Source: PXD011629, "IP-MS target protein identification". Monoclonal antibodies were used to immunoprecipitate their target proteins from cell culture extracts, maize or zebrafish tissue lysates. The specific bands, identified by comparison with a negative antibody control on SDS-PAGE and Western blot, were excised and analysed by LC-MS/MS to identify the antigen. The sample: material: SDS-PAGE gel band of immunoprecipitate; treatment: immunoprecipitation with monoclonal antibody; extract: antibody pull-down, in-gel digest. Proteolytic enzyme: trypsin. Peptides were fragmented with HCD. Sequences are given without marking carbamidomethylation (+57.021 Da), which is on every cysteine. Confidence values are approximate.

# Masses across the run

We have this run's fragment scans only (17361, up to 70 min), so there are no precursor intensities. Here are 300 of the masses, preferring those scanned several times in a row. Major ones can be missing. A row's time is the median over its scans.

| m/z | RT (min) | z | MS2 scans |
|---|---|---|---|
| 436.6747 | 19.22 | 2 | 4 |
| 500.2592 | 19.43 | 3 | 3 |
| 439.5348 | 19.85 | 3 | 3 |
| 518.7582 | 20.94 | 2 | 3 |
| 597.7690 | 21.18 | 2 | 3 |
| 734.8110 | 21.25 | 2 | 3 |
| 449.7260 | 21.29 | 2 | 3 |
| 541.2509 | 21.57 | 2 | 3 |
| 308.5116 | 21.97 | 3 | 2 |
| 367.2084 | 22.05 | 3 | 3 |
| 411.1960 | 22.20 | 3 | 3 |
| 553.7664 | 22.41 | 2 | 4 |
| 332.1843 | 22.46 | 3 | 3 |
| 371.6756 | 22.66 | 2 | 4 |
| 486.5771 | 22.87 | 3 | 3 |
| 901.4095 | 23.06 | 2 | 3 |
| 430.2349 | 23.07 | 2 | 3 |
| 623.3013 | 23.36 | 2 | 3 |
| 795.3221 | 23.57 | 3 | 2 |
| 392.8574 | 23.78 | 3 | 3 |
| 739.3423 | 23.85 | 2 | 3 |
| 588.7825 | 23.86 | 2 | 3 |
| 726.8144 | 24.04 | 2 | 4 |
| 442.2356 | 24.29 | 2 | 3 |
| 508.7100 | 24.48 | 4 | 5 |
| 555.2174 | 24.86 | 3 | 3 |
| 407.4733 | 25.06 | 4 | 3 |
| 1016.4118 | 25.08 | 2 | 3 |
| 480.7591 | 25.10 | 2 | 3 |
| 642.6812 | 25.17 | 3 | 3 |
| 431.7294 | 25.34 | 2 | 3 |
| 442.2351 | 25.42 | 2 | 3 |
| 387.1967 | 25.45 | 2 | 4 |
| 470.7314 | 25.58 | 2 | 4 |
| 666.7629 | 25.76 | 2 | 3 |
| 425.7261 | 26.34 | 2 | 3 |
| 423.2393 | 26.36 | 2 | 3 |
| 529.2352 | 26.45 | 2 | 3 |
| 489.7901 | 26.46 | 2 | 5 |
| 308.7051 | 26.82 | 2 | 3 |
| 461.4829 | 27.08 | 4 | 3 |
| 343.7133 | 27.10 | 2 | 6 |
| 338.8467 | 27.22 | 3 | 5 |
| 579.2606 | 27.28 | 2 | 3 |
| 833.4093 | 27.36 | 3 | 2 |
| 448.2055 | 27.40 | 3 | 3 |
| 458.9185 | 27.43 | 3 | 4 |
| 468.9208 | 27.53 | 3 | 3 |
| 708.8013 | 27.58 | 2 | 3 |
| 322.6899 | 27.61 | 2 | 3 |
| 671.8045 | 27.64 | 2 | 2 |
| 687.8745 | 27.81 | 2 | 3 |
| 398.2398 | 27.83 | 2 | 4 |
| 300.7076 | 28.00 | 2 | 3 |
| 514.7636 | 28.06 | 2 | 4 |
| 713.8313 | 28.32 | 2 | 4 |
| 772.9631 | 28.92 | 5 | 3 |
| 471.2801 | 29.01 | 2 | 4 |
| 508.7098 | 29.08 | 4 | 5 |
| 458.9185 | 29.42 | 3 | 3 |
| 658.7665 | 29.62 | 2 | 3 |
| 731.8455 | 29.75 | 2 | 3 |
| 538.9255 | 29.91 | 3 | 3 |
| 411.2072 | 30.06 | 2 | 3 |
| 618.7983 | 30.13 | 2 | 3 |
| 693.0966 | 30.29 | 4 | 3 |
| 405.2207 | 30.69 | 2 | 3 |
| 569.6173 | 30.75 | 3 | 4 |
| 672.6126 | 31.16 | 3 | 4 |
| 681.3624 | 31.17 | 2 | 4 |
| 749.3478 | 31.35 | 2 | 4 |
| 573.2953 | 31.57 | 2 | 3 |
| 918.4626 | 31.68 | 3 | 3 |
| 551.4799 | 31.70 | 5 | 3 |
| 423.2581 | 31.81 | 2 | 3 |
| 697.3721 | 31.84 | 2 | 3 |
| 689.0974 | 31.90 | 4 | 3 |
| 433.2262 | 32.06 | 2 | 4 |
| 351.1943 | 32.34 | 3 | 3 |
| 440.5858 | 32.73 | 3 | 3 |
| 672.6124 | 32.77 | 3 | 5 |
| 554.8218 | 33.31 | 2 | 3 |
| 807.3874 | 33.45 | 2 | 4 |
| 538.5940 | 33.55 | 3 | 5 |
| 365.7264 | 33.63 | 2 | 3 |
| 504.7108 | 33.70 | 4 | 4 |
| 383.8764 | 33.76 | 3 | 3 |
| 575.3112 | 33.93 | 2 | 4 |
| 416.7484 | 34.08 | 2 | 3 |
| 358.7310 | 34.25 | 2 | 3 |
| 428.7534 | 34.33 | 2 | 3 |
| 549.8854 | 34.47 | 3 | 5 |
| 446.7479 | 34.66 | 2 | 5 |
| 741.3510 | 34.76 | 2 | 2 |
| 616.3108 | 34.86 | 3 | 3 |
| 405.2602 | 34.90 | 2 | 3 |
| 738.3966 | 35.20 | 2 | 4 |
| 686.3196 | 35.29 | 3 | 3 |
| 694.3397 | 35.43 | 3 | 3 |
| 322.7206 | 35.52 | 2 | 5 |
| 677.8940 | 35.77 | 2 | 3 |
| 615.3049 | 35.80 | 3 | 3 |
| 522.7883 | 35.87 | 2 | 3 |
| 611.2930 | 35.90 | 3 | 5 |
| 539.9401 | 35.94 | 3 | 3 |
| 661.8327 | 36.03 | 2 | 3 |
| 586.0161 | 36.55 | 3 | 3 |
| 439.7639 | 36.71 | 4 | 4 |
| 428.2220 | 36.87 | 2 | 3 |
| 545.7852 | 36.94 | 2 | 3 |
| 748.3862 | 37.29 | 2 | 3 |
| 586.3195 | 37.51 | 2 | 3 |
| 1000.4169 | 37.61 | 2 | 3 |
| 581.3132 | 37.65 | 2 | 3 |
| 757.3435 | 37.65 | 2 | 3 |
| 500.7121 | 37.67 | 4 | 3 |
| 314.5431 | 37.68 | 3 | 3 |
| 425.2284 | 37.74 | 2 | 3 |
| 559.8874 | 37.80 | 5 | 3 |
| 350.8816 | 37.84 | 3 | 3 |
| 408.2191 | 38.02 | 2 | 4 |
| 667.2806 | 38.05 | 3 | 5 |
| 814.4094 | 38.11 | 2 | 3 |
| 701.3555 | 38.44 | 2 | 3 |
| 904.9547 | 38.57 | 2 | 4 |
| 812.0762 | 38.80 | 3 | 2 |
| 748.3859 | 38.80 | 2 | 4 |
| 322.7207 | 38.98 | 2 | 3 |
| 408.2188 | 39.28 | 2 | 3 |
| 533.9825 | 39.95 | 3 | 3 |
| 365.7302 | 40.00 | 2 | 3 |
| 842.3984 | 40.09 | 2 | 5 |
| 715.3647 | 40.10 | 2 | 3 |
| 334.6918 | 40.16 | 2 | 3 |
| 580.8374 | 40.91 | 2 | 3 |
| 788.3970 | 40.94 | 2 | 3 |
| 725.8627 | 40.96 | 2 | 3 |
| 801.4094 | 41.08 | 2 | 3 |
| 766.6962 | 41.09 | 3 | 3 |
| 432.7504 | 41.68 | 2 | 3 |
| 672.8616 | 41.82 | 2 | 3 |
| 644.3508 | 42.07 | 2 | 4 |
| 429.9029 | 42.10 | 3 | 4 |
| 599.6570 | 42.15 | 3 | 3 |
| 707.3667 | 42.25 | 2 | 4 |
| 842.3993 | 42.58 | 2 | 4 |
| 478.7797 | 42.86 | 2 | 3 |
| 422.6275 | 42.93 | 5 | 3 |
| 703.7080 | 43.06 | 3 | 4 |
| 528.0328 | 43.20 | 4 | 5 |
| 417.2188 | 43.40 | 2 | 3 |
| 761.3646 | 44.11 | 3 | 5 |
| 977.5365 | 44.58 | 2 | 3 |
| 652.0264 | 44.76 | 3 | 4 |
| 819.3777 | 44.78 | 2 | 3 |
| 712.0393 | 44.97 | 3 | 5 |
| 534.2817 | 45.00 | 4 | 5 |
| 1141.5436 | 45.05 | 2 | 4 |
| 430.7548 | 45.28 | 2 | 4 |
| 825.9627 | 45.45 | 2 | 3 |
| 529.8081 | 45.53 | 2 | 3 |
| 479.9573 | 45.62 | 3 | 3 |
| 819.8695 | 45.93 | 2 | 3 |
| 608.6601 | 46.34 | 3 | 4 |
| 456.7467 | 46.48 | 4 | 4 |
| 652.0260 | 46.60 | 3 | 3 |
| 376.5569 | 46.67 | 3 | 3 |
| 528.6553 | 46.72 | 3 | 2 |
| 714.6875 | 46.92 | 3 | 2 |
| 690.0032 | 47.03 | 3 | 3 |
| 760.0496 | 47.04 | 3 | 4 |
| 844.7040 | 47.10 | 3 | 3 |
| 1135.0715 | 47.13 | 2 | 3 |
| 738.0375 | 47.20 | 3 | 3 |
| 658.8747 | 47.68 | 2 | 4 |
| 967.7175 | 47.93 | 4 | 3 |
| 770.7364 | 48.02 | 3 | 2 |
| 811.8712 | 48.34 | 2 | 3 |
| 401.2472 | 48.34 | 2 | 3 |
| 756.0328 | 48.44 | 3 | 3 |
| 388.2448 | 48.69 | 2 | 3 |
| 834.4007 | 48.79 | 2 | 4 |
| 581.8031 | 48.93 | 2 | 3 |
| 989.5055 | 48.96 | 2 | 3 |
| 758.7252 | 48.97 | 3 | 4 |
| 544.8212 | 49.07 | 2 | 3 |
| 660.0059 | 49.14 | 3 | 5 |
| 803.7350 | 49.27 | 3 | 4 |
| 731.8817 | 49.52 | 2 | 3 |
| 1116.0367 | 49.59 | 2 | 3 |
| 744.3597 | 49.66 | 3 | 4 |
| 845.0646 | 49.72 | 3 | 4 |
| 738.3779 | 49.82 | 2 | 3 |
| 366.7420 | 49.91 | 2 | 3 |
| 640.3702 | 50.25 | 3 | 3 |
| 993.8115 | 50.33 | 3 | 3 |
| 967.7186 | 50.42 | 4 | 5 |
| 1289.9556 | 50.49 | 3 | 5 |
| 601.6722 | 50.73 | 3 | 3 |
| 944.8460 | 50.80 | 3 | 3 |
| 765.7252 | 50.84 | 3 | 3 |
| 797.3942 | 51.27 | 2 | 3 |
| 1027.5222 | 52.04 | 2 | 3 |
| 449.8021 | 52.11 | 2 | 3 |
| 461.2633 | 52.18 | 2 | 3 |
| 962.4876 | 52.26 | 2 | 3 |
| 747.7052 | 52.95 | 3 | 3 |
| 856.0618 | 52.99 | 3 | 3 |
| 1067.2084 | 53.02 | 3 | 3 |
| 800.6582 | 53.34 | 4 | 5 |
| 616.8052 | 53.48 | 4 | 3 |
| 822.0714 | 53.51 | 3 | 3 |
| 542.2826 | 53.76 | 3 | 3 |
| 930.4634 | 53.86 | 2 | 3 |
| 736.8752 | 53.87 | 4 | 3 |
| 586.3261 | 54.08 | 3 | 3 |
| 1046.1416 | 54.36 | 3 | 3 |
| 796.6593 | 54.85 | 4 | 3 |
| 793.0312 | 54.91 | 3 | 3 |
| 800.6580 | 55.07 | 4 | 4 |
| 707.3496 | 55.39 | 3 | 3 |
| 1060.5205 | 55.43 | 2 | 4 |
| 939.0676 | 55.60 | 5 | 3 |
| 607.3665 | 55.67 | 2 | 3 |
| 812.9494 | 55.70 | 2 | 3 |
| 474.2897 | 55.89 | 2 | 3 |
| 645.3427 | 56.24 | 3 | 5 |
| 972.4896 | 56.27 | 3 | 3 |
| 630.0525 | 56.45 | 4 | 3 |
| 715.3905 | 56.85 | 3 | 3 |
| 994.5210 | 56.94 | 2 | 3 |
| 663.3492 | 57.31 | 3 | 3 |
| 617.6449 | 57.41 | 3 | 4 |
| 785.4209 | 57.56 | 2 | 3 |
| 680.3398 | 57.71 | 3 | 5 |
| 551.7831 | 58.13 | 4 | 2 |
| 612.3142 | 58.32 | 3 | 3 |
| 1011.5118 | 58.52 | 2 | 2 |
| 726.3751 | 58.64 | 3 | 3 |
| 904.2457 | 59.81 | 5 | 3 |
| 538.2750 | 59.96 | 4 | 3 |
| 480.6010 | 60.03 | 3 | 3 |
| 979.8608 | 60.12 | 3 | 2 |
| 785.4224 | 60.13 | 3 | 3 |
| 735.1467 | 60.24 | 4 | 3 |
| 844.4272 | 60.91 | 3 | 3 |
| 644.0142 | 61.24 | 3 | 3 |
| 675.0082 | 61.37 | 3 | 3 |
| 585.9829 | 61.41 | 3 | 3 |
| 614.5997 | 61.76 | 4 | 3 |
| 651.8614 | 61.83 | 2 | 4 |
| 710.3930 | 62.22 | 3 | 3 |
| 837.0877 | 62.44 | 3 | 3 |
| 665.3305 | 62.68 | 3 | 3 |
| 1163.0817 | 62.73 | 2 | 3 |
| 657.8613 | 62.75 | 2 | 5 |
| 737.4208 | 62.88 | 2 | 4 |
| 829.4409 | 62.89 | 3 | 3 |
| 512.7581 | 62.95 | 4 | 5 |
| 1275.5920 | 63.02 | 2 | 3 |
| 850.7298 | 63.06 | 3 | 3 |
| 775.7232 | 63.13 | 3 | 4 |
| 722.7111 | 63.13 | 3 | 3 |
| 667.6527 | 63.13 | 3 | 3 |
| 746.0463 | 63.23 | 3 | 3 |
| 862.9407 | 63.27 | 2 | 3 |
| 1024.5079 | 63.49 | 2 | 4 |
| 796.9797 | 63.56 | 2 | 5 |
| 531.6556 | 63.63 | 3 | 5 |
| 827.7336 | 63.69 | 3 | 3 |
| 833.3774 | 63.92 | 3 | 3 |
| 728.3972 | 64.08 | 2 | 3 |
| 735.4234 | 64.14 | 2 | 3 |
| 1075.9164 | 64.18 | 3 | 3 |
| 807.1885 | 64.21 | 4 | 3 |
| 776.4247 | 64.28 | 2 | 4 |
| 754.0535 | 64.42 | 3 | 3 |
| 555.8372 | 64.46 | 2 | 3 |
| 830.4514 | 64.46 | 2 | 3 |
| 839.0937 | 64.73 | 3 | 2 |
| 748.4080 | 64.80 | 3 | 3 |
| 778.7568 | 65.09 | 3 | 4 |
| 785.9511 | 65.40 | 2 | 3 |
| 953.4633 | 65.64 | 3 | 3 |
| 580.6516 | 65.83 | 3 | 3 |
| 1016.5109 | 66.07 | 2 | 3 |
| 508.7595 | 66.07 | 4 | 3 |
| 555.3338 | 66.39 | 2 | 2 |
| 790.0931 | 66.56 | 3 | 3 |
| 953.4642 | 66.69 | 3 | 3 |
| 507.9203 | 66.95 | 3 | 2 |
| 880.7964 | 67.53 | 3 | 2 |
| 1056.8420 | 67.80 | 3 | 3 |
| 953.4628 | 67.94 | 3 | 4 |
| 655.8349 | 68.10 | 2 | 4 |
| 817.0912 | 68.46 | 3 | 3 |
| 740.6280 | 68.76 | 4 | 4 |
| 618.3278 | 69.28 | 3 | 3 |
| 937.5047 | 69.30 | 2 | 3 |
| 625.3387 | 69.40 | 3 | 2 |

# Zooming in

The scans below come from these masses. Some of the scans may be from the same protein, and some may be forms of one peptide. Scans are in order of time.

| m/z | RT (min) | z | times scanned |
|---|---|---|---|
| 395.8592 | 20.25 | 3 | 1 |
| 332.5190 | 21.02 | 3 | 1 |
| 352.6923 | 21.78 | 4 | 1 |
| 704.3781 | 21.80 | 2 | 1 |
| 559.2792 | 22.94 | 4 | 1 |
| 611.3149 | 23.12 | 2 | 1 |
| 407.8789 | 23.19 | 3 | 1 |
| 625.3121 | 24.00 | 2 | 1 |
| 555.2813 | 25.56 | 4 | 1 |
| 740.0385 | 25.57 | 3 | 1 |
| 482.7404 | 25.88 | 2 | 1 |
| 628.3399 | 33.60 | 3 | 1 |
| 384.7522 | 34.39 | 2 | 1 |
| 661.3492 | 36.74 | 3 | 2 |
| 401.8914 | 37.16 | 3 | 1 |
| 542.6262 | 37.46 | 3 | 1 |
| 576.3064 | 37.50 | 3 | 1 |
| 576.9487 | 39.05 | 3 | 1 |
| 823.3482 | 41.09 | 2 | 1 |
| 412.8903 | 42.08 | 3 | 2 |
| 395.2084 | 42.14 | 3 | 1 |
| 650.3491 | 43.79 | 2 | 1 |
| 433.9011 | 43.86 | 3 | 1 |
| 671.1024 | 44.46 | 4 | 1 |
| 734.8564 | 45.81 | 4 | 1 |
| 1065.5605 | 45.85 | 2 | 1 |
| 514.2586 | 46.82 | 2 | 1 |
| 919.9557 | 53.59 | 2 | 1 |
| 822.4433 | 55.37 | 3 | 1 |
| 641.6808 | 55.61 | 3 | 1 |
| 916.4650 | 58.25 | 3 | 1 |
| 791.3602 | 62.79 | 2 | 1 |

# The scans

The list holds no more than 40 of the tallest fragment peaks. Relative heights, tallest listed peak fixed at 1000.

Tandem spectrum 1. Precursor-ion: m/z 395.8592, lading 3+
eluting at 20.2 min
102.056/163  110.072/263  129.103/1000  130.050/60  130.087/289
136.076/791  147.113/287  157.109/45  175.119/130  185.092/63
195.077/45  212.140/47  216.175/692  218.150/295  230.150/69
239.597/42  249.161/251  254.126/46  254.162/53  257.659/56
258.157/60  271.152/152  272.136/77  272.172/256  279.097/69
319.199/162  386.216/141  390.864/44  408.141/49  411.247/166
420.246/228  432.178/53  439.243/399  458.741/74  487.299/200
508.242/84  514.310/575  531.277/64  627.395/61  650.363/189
Peak assignments:
y1 +K	147.113
y2 +A	218.150
y3 +T	319.199
y4 +T	420.246
b2 +TK	230.150
b4 +YD	508.242
y1-H2O	129.103
y1-NH3	130.087
y5-H2O	531.277
b2-H2O	212.140
internal YDE	408.141
imm. E	102.056
imm. Y	136.076
ID: TKYDEETTAK
Assignment confidence: 99%
Protein: Protein CASP (CUX1, Q13948, Homo sapiens)

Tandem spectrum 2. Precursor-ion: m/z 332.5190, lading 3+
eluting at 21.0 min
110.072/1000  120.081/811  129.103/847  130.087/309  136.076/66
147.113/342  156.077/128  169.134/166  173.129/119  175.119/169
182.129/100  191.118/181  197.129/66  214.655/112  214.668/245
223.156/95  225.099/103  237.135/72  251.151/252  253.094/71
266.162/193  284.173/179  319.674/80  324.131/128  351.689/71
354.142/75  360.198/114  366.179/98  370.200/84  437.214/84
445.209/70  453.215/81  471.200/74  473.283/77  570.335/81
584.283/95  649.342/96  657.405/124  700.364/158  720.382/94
Peak assignments:
y1 +K	147.113
y2 +H	284.173
y5 +DHL	649.342
y6 +A	720.382
y1-H2O	129.103
y1-NH3	130.087
y2-H2O	266.162
y6-H2O++	351.689
b4-NH3	445.209
internal HL-CO	223.156
internal DH-CO	225.099
internal HL	251.151
internal DH	253.094
internal ADH	324.131
internal DHL	366.179
internal ADHL	437.214
internal FADH	471.200
imm. H	110.072
imm. F	120.081
ID: KFADHLHK
Assignment confidence: 99%
Protein: Protein CASP (CUX1, Q13948, Homo sapiens)

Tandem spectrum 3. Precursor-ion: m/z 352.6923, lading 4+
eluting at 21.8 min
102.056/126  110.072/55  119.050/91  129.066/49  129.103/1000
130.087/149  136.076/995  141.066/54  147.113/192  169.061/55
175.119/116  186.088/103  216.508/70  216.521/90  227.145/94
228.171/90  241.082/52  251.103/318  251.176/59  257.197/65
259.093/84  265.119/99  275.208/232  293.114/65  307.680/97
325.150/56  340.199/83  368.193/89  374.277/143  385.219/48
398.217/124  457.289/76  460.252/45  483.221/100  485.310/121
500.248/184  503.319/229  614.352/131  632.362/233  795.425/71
Peak assignments:
y1 +K	147.113
y2 +K	275.208
y3 +V	374.277
y4 +E	503.319
y5 +E	632.362
y6 +Y	795.425
y6++	398.217
y1-H2O	129.103
y1-NH3	130.087
y2-H2O	257.197
y4-H2O	485.310
y5-H2O	614.352
y5-H2O++	307.680
internal GQ	186.088
internal VK	228.171
internal EE-H2O	241.082
internal EE	259.093
internal YE-CO	265.119
internal YE	293.114
internal KGQA	385.219
imm. E	102.056
imm. Y	136.076
ID: LKGQADYEEVKK
Assignment confidence: 99%
Protein: Protein CASP (CUX1, Q13948, Homo sapiens)

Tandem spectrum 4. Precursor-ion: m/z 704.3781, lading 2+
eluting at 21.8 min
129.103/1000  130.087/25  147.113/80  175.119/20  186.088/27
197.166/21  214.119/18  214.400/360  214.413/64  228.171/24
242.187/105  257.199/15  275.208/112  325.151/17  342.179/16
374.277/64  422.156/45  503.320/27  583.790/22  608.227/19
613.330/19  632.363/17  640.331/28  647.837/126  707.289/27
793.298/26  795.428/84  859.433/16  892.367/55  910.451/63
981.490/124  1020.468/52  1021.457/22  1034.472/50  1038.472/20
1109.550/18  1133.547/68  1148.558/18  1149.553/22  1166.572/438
The same neutral mass as scan 3, in a different charge state and at about the same time. Shared peaks include that scan's y1, y2, y3, y4, y5 and y6.
Peak assignments:
y1 +K	147.113
y2 +K	275.208
y3 +V	374.277
y4 +E	503.320
y5 +E	632.363
y6 +Y	795.428
y7 +D	910.451
y8 +A	981.490
y9 +Q	1109.550
y10 +G	1166.572
y10++	583.790
y11++ +K	647.837
b2 +LK	242.187
b6	613.330
b9 +YEE	1034.472
b10 +V	1133.547
y1-H2O	129.103
y1-NH3	130.087
y2-H2O	257.199
y10-H2O	1148.558
y10-NH3	1149.553
internal GQ	186.088
internal VK	228.171
internal YEE	422.156
ID: LKGQADYEEVKK
Assignment confidence: 99%
Protein: Protein CASP (CUX1, Q13948, Homo sapiens)

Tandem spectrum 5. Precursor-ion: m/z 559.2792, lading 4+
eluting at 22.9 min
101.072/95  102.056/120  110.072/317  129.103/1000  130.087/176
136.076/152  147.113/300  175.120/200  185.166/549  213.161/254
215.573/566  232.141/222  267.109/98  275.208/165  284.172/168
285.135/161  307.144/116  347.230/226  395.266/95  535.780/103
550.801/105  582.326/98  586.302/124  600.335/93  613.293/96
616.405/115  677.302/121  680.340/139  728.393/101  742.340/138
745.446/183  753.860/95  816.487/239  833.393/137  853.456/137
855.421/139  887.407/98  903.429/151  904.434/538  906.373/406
Peak assignments:
y1 +K	147.113
y2 +H	284.172
y5 +EAE	613.293
y6 +E	742.340
y7 +L	855.421
y9++ +SK	535.780
y10++ +T	586.302
y12++ +ST	680.340
y13++ +M[Oxidation]	753.860
b5	600.335
b6 +Q	728.393
y1-H2O	129.103
y1-NH3	130.087
b5-H2O	582.326
imm. Q	101.072
imm. E	102.056
imm. H	110.072
ID: KLQETQM[Oxidation]STTSKLEEAEHK
Assignment confidence: 99%
Protein: Protein CASP (CUX1, Q13948, Homo sapiens)

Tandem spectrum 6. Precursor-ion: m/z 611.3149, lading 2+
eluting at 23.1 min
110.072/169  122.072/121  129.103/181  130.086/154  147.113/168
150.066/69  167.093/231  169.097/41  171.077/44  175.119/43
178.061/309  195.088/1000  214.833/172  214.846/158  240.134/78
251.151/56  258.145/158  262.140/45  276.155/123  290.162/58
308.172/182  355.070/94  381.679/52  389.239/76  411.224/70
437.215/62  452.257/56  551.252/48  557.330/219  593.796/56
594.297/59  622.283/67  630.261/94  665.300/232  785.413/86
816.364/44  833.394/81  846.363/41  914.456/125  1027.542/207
Peak assignments:
y1 +K	147.113
y2 +E	276.155
y3 +L	389.239
y5 +PA	557.330
y7 +NN	785.413
y8 +E	914.456
y9 +L	1027.542
b2 +GH	195.088
b3 +L	308.172
b4 +E	437.215
b5 +N	551.252
b6 +N	665.300
b7++ +P	381.679
b8 +A	833.394
y1-H2O	129.103
y1-NH3	130.086
y2-H2O	258.145
b3-H2O	290.162
b8-NH3	816.364
a2	167.093
internal PA	169.097
internal HL	251.151
internal PALE	411.224
imm. H	110.072
ID: GHLENNPALEK
Assignment confidence: 99%
Protein: Large ribosomal subunit protein uL10 (RPLP0, P05388, Homo sapiens) (or a close relative)

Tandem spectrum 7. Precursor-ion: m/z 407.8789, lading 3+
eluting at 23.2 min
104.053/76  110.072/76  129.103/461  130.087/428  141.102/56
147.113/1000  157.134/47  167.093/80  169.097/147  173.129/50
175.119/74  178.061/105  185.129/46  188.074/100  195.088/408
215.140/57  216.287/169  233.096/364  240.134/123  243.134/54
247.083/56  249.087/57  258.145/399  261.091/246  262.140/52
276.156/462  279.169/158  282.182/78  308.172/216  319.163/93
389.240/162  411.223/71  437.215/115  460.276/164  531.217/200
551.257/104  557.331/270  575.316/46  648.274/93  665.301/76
The same neutral mass as scan 6, in a different charge state and at about the same time. Recurring here: scan 6's b3, b4, b5, b6, y1, y2, y3 and y5.
Peak assignments:
y1 +K	147.113
y2 +E	276.156
y3 +L	389.240
y4 +A	460.276
y5 +P	557.331
y5++	279.169
b2 +GH	195.088
b3 +L	308.172
b4 +E	437.215
b5 +N	551.257
b6 +N	665.301
y1-H2O	129.103
y1-NH3	130.087
y2-H2O	258.145
b6-NH3	648.274
a2	167.093
internal PA-CO	141.102
internal AL-CO	157.134
internal PA	169.097
internal AL	185.129
internal LE-CO	215.140
internal LE	243.134
internal PAL	282.182
internal PALE	411.223
imm. H	110.072
ID: GHLENNPALEK
Assignment confidence: 99%
Protein: Large ribosomal subunit protein uL10 (RPLP0, P05388, Homo sapiens) (or a close relative)

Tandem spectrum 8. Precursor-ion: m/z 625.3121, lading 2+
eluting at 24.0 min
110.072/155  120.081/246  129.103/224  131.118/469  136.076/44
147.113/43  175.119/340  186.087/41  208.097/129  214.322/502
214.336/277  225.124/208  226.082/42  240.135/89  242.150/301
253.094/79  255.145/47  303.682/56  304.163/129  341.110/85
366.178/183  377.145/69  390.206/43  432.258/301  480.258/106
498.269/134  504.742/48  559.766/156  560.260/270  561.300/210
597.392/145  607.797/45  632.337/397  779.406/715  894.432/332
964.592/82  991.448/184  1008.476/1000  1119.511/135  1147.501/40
Peak assignments:
y1 +R	175.119
y2 +E	304.163
y3 +K	432.258
y4 +E	561.300
y5 +A	632.337
y6 +F	779.406
y6++	390.206
y7 +D	894.432
y8 +N	1008.476
y8++	504.742
b2 +LQ	242.150
y8-NH3	991.448
y9-NH3	1119.511
y9-H2O++	559.766
y9-NH3++	560.260
b2-NH3	225.124
internal NDF	377.145
imm. F	120.081
ID: LQNDFAEKER
Assignment confidence: 99%
Protein: Protein CASP (CUX1, Q13948, Homo sapiens)

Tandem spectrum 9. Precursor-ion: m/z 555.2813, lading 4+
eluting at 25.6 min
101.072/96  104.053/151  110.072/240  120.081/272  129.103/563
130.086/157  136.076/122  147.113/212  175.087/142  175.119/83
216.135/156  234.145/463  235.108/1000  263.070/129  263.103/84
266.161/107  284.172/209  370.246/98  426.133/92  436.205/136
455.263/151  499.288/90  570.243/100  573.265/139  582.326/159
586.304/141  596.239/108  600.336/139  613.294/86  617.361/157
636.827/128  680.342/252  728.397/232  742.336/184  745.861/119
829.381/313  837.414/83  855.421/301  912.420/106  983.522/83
Compared with scan 5, this peptide measures about 15.99 Da lighter. The peaks in common include that scan's b6, y1, y2, y5, y6, y7, y10++ and y12++. Shifted by that mass, divided by the ion's charge: that scan's y13++ to 745.861.
Peak assignments:
y1 +K	147.113
y2 +H	284.172
y5 +EAE	613.294
y6 +E	742.336
y7 +L	855.421
y8 +K	983.522
y10++ +TS	586.304
y11++ +T	636.827
y12++ +S	680.342
y13++ +M	745.861
b3 +KLQ	370.246
b4 +E	499.288
b5 +T	600.336
b6 +Q	728.397
y1-H2O	129.103
y1-NH3	130.086
y2-H2O	266.161
y7-H2O	837.414
b5-H2O	582.326
internal SK	216.135
imm. Q	101.072
imm. M	104.053
imm. H	110.072
ID: KLQETQMSTTSKLEEAEHK
Assignment confidence: 99%
Protein: Protein CASP (CUX1, Q13948, Homo sapiens)

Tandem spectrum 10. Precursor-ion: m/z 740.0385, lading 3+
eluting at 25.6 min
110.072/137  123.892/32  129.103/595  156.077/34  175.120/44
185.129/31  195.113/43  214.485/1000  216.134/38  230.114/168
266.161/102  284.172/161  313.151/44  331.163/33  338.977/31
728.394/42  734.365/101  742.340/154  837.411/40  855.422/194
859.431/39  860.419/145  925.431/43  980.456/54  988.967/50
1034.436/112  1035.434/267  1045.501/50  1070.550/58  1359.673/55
The same neutral mass as scan 9, at another charge and at about the same time. The peaks in common include that scan's b6, y2, y6 and y7.
Peak assignments:
y2 +HK	284.172
y6	742.340
y7 +L	855.422
y9 +SK	1070.550
y12 +STT	1359.673
y15++ +TQM	860.419
y17++ +QE	988.967
y18++ +L	1045.501
b6	728.394
b7 +M	859.431
y1-H2O	129.103
y2-H2O	266.161
y7-H2O	837.411
y17-NH3++	980.456
precursor-NH3+++	734.365
imm. H	110.072
ID: KLQETQMSTTSKLEEAEHK
Assignment confidence: 99%
Protein: Protein CASP (CUX1, Q13948, Homo sapiens)

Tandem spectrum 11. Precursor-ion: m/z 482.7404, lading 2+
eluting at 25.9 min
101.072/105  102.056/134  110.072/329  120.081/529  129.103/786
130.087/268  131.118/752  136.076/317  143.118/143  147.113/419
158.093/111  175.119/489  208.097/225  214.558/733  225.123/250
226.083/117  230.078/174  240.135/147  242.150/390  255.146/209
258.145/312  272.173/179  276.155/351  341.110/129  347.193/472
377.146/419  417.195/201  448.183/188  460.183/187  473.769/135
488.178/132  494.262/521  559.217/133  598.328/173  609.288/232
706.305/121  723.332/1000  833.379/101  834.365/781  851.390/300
Relative to scan 8, the neutral mass is about 285.14 Da lighter. The peaks in common include scan 8's b2. Shifted by that mass: that scan's y3 to 147.113 (y1 here), y4 to 276.155 (y2 here), y5 to 347.193 (y3 here), y6 to 494.262 (y4 here), y7 to 609.288 (y5 here).
Peak assignments:
y1 +K	147.113
y2 +E	276.155
y3 +A	347.193
y4 +F	494.262
y5 +D	609.288
y6 +N	723.332
y7 +Q	851.390
b2 +LQ	242.150
y1-H2O	129.103
y1-NH3	130.087
y2-H2O	258.145
y6-NH3	706.305
y7-H2O	833.379
y7-NH3	834.365
y7-H2O++	417.195
b2-NH3	225.123
internal ND	230.078
internal NDF	377.146
internal NDFA	448.183
imm. Q	101.072
imm. E	102.056
imm. F	120.081
ID: LQNDFAEK
Assignment confidence: 99%
Protein: Protein CASP (CUX1, Q13948, Homo sapiens)

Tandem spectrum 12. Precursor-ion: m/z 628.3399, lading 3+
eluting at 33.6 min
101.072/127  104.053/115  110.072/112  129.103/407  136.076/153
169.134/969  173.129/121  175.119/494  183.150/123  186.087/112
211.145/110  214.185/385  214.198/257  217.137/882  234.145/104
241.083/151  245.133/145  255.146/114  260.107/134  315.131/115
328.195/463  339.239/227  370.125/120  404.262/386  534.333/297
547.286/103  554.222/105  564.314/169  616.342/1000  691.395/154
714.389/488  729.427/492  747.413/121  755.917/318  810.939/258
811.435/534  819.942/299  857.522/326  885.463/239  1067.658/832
Peak assignments:
y1 +R	175.119
y3 +TK	404.262
y5 +PD	616.342
y6 +L	729.427
y7 +K	857.522
y9 +PL	1067.658
y9++	534.333
y12++ +EGQ	691.395
y13++ +E	755.917
y14++ +Q	819.942
y15++ +M	885.463
b2 +IM	245.133
y14-H2O++	810.939
y14-NH3++	811.435
a2	217.137
internal PL-CO	183.150
internal GQ	186.087
internal PL	211.145
internal MQ	260.107
internal EGQ	315.131
internal PLK	339.239
imm. Q	101.072
imm. M	104.053
ID: IMQEEGQPLKLPDTKR
Assignment confidence: 99%
Protein: PAT complex subunit CCDC47 (CCDC47, Q96A33, Homo sapiens)

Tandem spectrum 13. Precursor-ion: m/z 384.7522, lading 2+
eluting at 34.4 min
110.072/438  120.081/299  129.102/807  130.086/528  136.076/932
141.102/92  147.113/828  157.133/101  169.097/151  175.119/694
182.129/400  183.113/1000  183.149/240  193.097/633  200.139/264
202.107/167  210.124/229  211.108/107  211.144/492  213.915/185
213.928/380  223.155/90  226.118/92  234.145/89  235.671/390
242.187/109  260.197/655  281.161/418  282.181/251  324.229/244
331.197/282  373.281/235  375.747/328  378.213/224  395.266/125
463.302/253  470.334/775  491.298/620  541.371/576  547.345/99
Peak assignments:
y1 +K	147.113
y2 +L	260.197
y3 +L	373.281
y4 +P	470.334
y4++	235.671
y5 +A	541.371
y1-H2O	129.102
y1-NH3	130.086
y2-H2O	242.187
b2-H2O	210.124
b2-NH3	211.108
b3-H2O	281.161
b4-H2O	378.213
b5-H2O	491.298
a2	200.139
precursor-H2O++	375.747
internal AP-CO	141.102
internal AP	169.097
internal PL-CO	183.149
internal PL	211.144
internal APL	282.181
internal PLL	324.229
internal APLL	395.266
ID: QVAPLLK
Assignment confidence: 99%
Protein: Protein CASP (CUX1, Q13948, Homo sapiens)

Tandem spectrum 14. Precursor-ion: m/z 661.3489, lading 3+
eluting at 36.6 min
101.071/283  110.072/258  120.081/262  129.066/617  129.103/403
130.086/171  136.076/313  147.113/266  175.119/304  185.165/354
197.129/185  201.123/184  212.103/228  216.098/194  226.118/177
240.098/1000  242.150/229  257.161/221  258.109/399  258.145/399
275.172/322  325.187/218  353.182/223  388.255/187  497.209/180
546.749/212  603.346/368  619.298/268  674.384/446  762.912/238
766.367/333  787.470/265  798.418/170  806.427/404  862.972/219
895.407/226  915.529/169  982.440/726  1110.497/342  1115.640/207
Peak assignments:
y1 +K	147.113
y2 +Q	275.172
y3 +I	388.255
y5 +SQ	603.346
y6 +A	674.384
y7 +L	787.470
y8 +Q	915.529
y10 +SL	1115.640
y14++	762.912
y15++ +S	806.427
y16++ +L	862.972
b2 +EQ	258.109
y1-H2O	129.103
y1-NH3	130.086
y2-H2O	257.161
y2-NH3	258.145
b2-H2O	240.098
b3-H2O	353.182
internal LS	201.123
internal SQ	216.098
internal QL	242.150
imm. Q	101.071
imm. H	110.072
ID: EQLSSANHSLQLASQIQK
Assignment confidence: 99%
Protein: Protein CASP (CUX1, Q13948, Homo sapiens)
Looks chimeric with: VLQSEFCNAVR, charge 2, m/z 661.83; its peaks: y1 175.119, y5 619.298, y6 766.367, y7 895.407, y8 982.440, y9 1110.497

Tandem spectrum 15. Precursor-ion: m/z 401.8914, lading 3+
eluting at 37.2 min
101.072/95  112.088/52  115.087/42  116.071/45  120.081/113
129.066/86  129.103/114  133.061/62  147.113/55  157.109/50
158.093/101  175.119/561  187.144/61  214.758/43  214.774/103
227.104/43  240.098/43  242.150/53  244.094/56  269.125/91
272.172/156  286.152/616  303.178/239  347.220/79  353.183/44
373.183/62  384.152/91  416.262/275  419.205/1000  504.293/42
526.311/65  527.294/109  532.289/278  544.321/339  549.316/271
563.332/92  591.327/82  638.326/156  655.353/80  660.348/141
Peak assignments:
y1 +R	175.119
y2 +Q	303.178
y3 +L	416.262
y4 +Q	544.321
b3 +RFD	419.205
b4 +L	532.289
b5 +Q	660.348
y1-H2O	157.109
y1-NH3	158.093
y2-NH3	286.152
y4-H2O	526.311
y4-NH3	527.294
y5-NH3	655.353
a4	504.293
internal LQ	242.150
imm. Q	101.072
imm. R-NH3	112.088
imm. F	120.081
ID: RFDLQQLQR
Assignment confidence: 99%
Protein: Protein CASP (CUX1, Q13948, Homo sapiens)

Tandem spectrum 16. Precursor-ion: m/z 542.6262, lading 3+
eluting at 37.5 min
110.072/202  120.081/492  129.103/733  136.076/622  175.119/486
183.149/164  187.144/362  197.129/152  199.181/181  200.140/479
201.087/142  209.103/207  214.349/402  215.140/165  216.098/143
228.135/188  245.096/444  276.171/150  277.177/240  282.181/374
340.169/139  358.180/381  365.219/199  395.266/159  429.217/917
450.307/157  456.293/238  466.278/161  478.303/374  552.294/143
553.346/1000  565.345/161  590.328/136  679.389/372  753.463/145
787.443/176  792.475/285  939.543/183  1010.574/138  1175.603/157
Peak assignments:
y1 +R	175.119
y3 +YK	466.278
y4 +V	565.345
y5 +N	679.389
y6 +L	792.475
y7 +F	939.543
y8 +A	1010.574
imm. F	120.081
imm. Y	136.076
ID: SKEAEAAFLNVYKR
Assignment confidence: 99%
Protein: Protein CASP (CUX1, Q13948, Homo sapiens)

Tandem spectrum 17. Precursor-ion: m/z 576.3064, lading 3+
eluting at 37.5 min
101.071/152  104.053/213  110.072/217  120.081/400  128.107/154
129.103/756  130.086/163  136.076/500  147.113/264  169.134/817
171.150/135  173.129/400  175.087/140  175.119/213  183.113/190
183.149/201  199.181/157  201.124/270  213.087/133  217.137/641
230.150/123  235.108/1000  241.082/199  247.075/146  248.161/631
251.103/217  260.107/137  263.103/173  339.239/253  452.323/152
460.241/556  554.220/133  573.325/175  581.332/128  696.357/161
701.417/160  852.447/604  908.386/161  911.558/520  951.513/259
Relative to scan 12, this peptide measures about 156.10 Da lighter. Moved by the same mass: scan 12's y3 to 248.161 (y2 here), y5 to 460.241 (y4 here), y6 to 573.325 (y5 here), y7 to 701.417 (y6 here), y9 to 911.558 (y8 here).
Peak assignments:
y1 +K	147.113
y2 +T	248.161
y4 +PD	460.241
y5 +L	573.325
y6 +K	701.417
y8 +PL	911.558
y1-H2O	129.103
y1-NH3	130.086
y2-H2O	230.150
a2	217.137
internal PLK	339.239
internal PLKL	452.323
imm. Q	101.071
imm. M	104.053
ID: IMQEEGQPLKLPDTK
Assignment confidence: 90%
Protein: PAT complex subunit CCDC47 (CCDC47, Q96A33, Homo sapiens)

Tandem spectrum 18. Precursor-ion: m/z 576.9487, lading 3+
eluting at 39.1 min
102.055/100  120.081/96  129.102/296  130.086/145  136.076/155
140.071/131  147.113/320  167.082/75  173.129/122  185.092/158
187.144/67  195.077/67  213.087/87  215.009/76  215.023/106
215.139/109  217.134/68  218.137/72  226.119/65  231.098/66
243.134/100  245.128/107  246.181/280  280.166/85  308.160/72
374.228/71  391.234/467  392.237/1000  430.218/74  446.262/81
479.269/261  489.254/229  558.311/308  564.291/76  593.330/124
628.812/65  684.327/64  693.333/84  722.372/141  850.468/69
Peak assignments:
y1 +K	147.113
y2 +V	246.181
y4 +AE	446.262
y5 +F	593.330
y6 +E	722.372
y7 +K	850.468
y9++ +YN	564.291
y10++ +E	628.812
y11++ +E	693.333
b2 +ET	231.098
y1-H2O	129.102
y1-NH3	130.086
y11-H2O++	684.327
b2-H2O	213.087
a1	102.055
imm. F	120.081
imm. Y	136.076
ID: ETLEEYNKEFAEVK
Assignment confidence: 99%
Protein: Protein CASP (CUX1, Q13948, Homo sapiens)

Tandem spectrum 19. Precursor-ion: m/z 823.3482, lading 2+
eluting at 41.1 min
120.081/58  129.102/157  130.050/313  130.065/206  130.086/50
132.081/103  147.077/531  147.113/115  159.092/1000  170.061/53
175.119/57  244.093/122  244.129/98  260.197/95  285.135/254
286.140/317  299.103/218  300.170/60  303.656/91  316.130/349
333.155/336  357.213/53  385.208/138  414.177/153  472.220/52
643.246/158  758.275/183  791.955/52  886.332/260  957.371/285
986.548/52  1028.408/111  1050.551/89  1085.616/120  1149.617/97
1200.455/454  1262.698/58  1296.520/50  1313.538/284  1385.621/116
Peak assignments:
y1 +Q	147.077
y2 +W	333.155
b2 +FH	285.135
b3 +E	414.177
b5 +ND	643.246
b6 +N[Deamidated]	758.275
b8 +GA	886.332
b9 +A	957.371
b10 +A	1028.408
b12 +GD	1200.455
b13 +L	1313.538
y1-NH3	130.050
y2-NH3	316.130
b13-NH3	1296.520
internal EN	244.093
internal GDL	286.140
internal LW	300.170
internal GDLW	472.220
imm. F	120.081
imm. W	159.092
ID: FHENDN[Deamidated]GAAAGDLWQ
Assignment confidence: 98%
Protein: Protein CASP (CUX1, Q13948, Homo sapiens)

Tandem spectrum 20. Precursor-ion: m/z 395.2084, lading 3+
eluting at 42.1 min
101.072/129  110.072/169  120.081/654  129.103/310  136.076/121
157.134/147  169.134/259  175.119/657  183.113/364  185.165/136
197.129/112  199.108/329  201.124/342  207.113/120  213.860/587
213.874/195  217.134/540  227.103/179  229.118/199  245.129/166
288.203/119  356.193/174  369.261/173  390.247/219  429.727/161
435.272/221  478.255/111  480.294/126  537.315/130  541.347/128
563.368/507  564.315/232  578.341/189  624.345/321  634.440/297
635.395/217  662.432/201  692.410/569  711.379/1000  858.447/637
Peak assignments:
y1 +R	175.119
y3 +SK	390.247
y4 +F	537.315
y5 +S	624.345
y6 +S	711.379
y6++	356.193
y7 +F	858.447
y7++	429.727
y8++ +P	478.255
b2 +LD	229.118
a2	201.124
internal PF-CO	217.134
internal PF	245.129
imm. F	120.081
ID: LDPFSSFSKR
Assignment confidence: 99%
Protein: Protein CASP (CUX1, Q13948, Homo sapiens)

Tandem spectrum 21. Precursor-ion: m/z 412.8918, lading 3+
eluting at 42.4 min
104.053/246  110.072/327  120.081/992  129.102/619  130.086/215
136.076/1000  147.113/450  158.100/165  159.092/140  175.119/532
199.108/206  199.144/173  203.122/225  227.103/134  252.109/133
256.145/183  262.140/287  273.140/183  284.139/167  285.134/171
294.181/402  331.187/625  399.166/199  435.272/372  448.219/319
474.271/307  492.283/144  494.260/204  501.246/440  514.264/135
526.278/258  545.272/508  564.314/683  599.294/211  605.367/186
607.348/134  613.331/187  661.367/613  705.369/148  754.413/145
Peak assignments:
y1 +K	147.113
y2 +D	262.140
y3 +W	448.219
y4 +P	545.272
y4++	273.140
b4	492.283
b5 +L	605.367
y1-H2O	129.102
y1-NH3	130.086
b4-H2O	474.271
b5-H2O++	294.181
internal PWD	399.166
imm. Y	136.076
imm. W	159.092
ID: KYLSLSPWDK
Assignment confidence: 99%
Protein: Protein CASP (CUX1, Q13948, Homo sapiens)

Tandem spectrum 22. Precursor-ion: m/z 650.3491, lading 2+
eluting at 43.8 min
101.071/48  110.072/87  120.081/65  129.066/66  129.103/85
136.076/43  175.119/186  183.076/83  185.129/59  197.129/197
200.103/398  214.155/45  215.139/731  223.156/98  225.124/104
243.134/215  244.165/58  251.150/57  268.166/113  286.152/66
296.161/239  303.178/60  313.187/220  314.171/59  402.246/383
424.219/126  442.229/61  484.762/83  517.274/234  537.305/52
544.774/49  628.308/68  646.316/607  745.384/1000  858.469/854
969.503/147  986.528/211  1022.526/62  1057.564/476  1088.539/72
Peak assignments:
y1 +R	175.119
y2 +Q	303.178
y3 +V	402.246
y4 +D	517.274
y5 +E	646.316
y6 +V	745.384
y7 +L	858.469
y8 +Q	986.528
y9 +A	1057.564
b2 +EI	243.134
b3 +A	314.171
b4 +Q	442.229
y2-NH3	286.152
y5-H2O	628.308
y8-NH3	969.503
y8-H2O++	484.762
b2-H2O	225.124
b3-H2O	296.161
b4-H2O	424.219
b5-H2O	537.305
a2	215.139
internal IA	185.129
internal AQ	200.103
internal IAQ	313.187
imm. Q	101.071
ID: EIAQLVEDVQR
Assignment confidence: 99%
Protein: Protein CASP (CUX1, Q13948, Homo sapiens)

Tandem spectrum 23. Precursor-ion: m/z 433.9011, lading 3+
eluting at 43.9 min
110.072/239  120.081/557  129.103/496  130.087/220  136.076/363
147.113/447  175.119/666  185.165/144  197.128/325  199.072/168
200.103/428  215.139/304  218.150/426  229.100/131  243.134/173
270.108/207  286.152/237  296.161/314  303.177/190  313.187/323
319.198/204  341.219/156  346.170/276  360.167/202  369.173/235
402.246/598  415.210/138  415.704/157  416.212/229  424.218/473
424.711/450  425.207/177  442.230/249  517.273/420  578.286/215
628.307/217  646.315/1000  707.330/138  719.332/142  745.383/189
Same neutral mass as scan 22, at another charge and at about the same time. The peaks in common include that scan's b2, b4, y1, y2, y3, y4, y5 and y6.
Peak assignments:
y1 +R	175.119
y2 +Q	303.177
y3 +V	402.246
y4 +D	517.273
y5 +E	646.315
y6 +V	745.383
b2 +EI	243.134
b4 +AQ	442.230
y2-NH3	286.152
y5-H2O	628.307
b3-H2O	296.161
b4-H2O	424.218
b4-NH3	425.207
a2	215.139
internal AQ	200.103
internal IAQ	313.187
internal QLV	341.219
ID: EIAQLVEDVQR
Assignment confidence: 99%
Protein: Protein CASP (CUX1, Q13948, Homo sapiens)

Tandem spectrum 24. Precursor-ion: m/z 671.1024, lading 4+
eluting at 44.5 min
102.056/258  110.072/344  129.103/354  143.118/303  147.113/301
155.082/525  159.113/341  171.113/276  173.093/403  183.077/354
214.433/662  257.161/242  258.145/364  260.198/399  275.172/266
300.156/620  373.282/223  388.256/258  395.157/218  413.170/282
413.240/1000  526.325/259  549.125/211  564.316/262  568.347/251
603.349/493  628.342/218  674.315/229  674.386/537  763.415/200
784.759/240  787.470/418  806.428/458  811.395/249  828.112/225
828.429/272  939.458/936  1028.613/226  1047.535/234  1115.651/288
Against scan 14, this peptide measures about 699.36 Da heavier. Shared peaks include scan 14's y1, y2, y3, y5, y6, y7, y10 and y15++.
Peak assignments:
y1 +K	147.113
y2 +Q	275.172
y3 +I	388.256
y5 +SQ	603.349
y6 +A	674.386
y7 +L	787.470
y9 +LQ	1028.613
y10 +S	1115.651
y15++	806.428
y21+++	784.759
y1-H2O	129.103
y2-H2O	257.161
y2-NH3	258.145
b2-H2O	183.077
b4-H2O	413.170
b7-H2O	811.395
b8-H2O	939.458
a1	102.056
a2	173.093
imm. H	110.072
ID: EAETLREQLSSANHSLQLASQIQK
Assignment confidence: 90%
Protein: Protein CASP (CUX1, Q13948, Homo sapiens)

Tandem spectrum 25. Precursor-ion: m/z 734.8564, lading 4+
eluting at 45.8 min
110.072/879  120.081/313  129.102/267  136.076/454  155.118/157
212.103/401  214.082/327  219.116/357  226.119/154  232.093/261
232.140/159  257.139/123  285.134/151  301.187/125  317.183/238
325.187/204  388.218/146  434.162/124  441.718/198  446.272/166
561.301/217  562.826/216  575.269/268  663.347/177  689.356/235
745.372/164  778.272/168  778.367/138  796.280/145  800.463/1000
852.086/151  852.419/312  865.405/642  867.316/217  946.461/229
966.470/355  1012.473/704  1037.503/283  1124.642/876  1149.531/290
Peak assignments:
y3 +GPK	301.187
y4 +S	388.218
y6 +QF	663.347
y7 +D	778.367
y8 +S	865.405
y9 +F	1012.473
y10 +H	1149.531
y10++	575.269
y17++	946.461
b6	745.372
b7++ +H	441.718
y1-H2O	129.102
a2	219.116
internal HF-CO	257.139
internal HF	285.134
imm. H	110.072
imm. F	120.081
imm. Y	136.076
ID: M[Oxidation]VHFLTHYADKIESVHFSDQFSGPK
Assignment confidence: 90%
Protein: PAT complex subunit CCDC47 (CCDC47, Q96A33, Homo sapiens)

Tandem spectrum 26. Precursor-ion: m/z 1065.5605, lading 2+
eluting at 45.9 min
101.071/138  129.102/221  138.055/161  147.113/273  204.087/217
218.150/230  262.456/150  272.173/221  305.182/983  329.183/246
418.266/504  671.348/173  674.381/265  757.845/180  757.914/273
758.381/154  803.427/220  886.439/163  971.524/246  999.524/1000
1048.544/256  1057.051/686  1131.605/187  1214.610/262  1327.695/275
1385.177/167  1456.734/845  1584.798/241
Peak assignments:
y1 +K	147.113
y2 +A	218.150
y3 +S	305.182
y4 +L	418.266
y6 +QQ	674.381
y7 +E	803.427
y10 +SQL	1131.605
b6	671.348
b7 +S	758.381
b8 +Q	886.439
b9 +I	999.524
b11 +SQ	1214.610
b12 +L	1327.695
b13 +E	1456.734
b14 +Q	1584.798
y1-H2O	129.102
a9	971.524
precursor-NH3++	1057.051
internal SQI	329.183
imm. Q	101.071
ID: LRENSASQISQLEQQLSAK
Assignment confidence: 99%
Protein: Protein CASP (CUX1, Q13948, Homo sapiens)

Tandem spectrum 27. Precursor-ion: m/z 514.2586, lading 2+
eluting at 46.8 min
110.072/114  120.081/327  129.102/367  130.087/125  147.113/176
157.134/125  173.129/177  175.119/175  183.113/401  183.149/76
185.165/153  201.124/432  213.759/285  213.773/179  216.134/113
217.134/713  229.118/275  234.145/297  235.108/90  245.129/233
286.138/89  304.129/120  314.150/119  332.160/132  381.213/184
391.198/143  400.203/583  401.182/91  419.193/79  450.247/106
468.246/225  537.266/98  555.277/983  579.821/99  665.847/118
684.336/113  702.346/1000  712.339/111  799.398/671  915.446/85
Relative to scan 20, this peptide measures about 156.10 Da lighter. The peaks in common include scan 20's b2. Shifted by that mass: that scan's y3 to 234.145 (y2 here), y4 to 381.213 (y3 here), y5 to 468.246 (y4 here), y6 to 555.277 (y5 here), y7 to 702.346 (y6 here).
Peak assignments:
y1 +K	147.113
y2 +S	234.145
y3 +F	381.213
y4 +S	468.246
y5 +S	555.277
y6 +F	702.346
y7 +P	799.398
y7++	400.203
b2 +LD	229.118
y1-H2O	129.102
y1-NH3	130.087
y2-H2O	216.134
y5-H2O	537.266
y6-H2O	684.336
y7-H2O++	391.198
a2	201.124
internal PF-CO	217.134
internal FS	235.108
internal PF	245.129
internal PFS-H2O	314.150
internal PFS	332.160
internal PFSS	419.193
imm. F	120.081
ID: LDPFSSFSK
Assignment confidence: 99%
Protein: Protein CASP (CUX1, Q13948, Homo sapiens)

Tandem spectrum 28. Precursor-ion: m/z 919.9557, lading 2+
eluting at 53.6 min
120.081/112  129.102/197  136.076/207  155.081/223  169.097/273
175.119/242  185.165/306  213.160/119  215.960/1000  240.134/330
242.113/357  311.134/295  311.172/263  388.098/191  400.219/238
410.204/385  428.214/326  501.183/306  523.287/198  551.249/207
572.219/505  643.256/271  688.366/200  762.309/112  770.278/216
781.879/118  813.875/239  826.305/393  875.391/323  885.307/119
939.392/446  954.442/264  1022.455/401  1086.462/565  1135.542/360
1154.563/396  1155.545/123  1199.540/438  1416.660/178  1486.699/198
Peak assignments:
y4	551.249
y6 +CD	826.305
y7 +L	939.392
y8 +F	1086.462
y9 +L	1199.540
y14++	813.875
b2 +VL	213.160
y1-H2O	129.102
y6-CH4SO	762.309
y7-CH4SO	875.391
y8-CH4SO	1022.455
y9-CH4SO	1135.542
y14-CH4SO++	781.879
b6-H2O	523.287
a2	185.165
internal PGS	242.113
internal PGSSV	428.214
imm. F	120.081
ID: VLPGSSVLFLCDM[Oxidation]QEK
Assignment confidence: 90%
Protein: Isochorismatase domain-containing protein 2 (ISOC2, Q96AB3, Homo sapiens)

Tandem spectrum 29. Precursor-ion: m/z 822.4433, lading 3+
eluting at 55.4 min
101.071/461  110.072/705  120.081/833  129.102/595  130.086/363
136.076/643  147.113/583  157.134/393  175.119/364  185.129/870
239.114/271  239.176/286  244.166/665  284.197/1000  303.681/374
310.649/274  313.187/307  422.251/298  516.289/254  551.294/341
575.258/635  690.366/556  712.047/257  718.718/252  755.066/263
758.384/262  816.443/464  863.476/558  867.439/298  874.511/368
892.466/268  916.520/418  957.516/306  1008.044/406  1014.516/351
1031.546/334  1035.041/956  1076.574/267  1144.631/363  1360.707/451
Peak assignments:
y1 +K	147.113
y8	916.520
y9 +D	1031.546
y10 +L	1144.631
y12 +SE	1360.707
y17++	957.516
y18++ +T	1008.044
y19++ +H	1076.574
b2 +LA	185.129
b3 +Q	313.187
b5 +HT	551.294
b8 +LQA	863.476
y1-H2O	129.102
y1-NH3	130.086
y9-NH3	1014.516
y16-NH3++	892.466
a2	157.134
precursor-NH3+++	816.443
internal HT	239.114
imm. Q	101.071
imm. H	110.072
ID: LAQHTLQALQSELDSLRADNIK via the M+1 peak
Assignment confidence: 90%
Protein: Protein CASP (CUX1, Q13948, Homo sapiens)

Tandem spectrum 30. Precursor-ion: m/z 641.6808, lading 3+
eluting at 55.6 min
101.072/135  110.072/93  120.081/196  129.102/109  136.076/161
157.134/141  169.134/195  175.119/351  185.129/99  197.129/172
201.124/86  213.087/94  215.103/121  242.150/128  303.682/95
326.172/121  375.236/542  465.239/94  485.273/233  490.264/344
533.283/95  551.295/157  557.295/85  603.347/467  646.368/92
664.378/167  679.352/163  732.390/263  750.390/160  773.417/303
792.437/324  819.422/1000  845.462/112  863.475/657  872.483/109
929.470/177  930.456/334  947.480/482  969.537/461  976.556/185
Peak assignments:
y1 +R	175.119
y3 +SL	375.236
y4 +D	490.264
y5 +L	603.347
y6 +E	732.390
y7 +S	819.422
y8 +Q	947.480
b2 +LA	185.129
b5 +QHT	551.295
b6 +L	664.378
b7 +Q	792.437
b8 +A	863.475
b9 +L	976.556
y8-H2O	929.470
y8-NH3	930.456
y8-H2O++	465.239
y10-H2O++	557.295
b5-H2O	533.283
b6-H2O	646.368
b8-H2O	845.462
a2	157.134
internal SL	201.124
internal LQ	242.150
imm. Q	101.072
imm. H	110.072
ID: LAQHTLQALQSELDSLR
Assignment confidence: 99%
Protein: Protein CASP (CUX1, Q13948, Homo sapiens)

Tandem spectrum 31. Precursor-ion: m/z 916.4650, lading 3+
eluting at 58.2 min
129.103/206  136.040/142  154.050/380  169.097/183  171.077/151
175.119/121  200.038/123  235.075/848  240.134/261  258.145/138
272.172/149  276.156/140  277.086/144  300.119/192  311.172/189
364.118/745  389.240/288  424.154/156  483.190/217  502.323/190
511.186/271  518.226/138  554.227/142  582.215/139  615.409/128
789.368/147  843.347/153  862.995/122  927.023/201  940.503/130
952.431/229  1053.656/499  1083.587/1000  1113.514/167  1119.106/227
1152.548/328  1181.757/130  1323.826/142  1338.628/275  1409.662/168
Peak assignments:
y2 +EK	276.156
y3 +L	389.240
y4 +L	502.323
y5 +L	615.409
y9	1053.656
y10 +K	1181.757
y12 +AA	1323.826
y16++	862.995
y18++ +GA	927.023
y21++ +PSE	1083.587
y22++ +A	1119.106
b2 +SM[Oxidation]	235.075
b3 +E	364.118
b4 +F	511.186
y1-H2O	129.103
y2-H2O	258.145
b2-CH4SO	171.077
b3-CH4SO	300.119
b5-CH4SO	518.226
a4	483.190
internal AP	169.097
internal M[Oxidation]E	277.086
internal M[Oxidation]EF	424.154
ID: SM[Oxidation]EFAPSEGAGTQDAAKPLEVLLLEK
Assignment confidence: 99%
Protein: Protein CASP (CUX1, Q13948, Homo sapiens)

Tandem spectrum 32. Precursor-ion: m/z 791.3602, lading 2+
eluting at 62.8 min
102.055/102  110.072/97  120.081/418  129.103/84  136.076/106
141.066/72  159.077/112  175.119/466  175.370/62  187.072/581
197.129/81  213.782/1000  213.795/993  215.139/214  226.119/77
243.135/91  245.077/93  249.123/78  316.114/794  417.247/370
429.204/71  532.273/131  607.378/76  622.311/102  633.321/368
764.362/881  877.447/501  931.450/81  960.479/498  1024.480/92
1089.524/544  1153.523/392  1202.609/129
Peak assignments:
y1 +R	175.119
y3 +LE	417.247
y4 +D	532.273
y5 +T	633.321
y6 +M	764.362
y7 +I	877.447
y8 +M[Oxidation]	1024.480
y9 +E	1153.523
b2 +AD	187.072
b3 +E	316.114
b4 +I	429.204
y8-CH4SO	960.479
y9-CH4SO	1089.524
y10-CH4SO	1202.609
a2	159.077
internal EI-CO	215.139
internal EI	243.135
internal DE	245.077
imm. E	102.055
ID: ADEIEM[Oxidation]IMTDLER
Assignment confidence: 99%
Protein: Protein CASP (CUX1, Q13948, Homo sapiens)

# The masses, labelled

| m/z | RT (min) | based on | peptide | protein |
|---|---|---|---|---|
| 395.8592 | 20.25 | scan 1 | TKYDEETTAK | CUX1 |
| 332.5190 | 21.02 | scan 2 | KFADHLHK | CUX1 |
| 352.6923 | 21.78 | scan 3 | LKGQADYEEVKK | CUX1 |
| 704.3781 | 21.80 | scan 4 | LKGQADYEEVKK | CUX1 |
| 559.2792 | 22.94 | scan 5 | KLQETQM[Oxidation]STTSKLEEAEHK | CUX1 |
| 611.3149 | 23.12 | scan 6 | GHLENNPALEK | RPLP0 (or a close relative) |
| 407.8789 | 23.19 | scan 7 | GHLENNPALEK | RPLP0 (or a close relative) |
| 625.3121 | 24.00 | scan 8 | LQNDFAEKER | CUX1 |
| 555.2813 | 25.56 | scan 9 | KLQETQMSTTSKLEEAEHK | CUX1 |
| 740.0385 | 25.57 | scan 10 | KLQETQMSTTSKLEEAEHK | CUX1 |
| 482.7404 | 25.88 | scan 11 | LQNDFAEK | CUX1 |
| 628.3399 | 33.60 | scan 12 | IMQEEGQPLKLPDTKR | CCDC47 |
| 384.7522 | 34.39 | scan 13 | QVAPLLK | CUX1 |
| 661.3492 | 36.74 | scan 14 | EQLSSANHSLQLASQIQK | CUX1 |
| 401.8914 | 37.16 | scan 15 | RFDLQQLQR | CUX1 |
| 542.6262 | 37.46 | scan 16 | SKEAEAAFLNVYKR | CUX1 |
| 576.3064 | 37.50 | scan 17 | IMQEEGQPLKLPDTK | CCDC47 |
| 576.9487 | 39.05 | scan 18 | ETLEEYNKEFAEVK | CUX1 |
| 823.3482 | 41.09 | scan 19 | FHENDN[Deamidated]GAAAGDLWQ | CUX1 |
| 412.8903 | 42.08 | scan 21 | KYLSLSPWDK | CUX1 |
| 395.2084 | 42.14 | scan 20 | LDPFSSFSKR | CUX1 |
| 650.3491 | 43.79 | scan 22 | EIAQLVEDVQR | CUX1 |
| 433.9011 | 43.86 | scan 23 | EIAQLVEDVQR | CUX1 |
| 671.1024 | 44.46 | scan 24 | EAETLREQLSSANHSLQLASQIQK | CUX1 |
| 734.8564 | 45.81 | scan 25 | M[Oxidation]VHFLTHYADKIESVHFSDQFSGPK | CCDC47 |
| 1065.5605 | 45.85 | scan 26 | LRENSASQISQLEQQLSAK | CUX1 |
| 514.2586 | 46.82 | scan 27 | LDPFSSFSK | CUX1 |
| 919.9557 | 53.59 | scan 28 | VLPGSSVLFLCDM[Oxidation]QEK | ISOC2 |
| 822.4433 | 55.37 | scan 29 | LAQHTLQALQSELDSLRADNIK via the M+1 peak | CUX1 |
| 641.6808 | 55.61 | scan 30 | LAQHTLQALQSELDSLR | CUX1 |
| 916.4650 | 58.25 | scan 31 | SM[Oxidation]EFAPSEGAGTQDAAKPLEVLLLEK | CUX1 |
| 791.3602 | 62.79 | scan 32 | ADEIEM[Oxidation]IMTDLER | CUX1 |

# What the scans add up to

- Scans 1, 2, 3, 4, 5, 8, 9, 10, 11, 13, 14, 15, 16, 18, 19, 20, 21, 22, 23, 24, 26, 27, 29, 30, 31 and 32: 22 peptides of Protein CASP (CUX1, Q13948, Homo sapiens). These scans cover residues 14-22, 63-69, 82-95, 131-144, 179-207, 227-249, 260-283, 309-319, 327-345, 356-367, 374-399, 525-546, 579-588, 593-602 and 656-678 of its 678 residues.
- Scans 12, 17 and 25: 3 peptides of PAT complex subunit CCDC47 (CCDC47, Q96A33, Homo sapiens). These scans cover residues 317-357 of its 483 residues.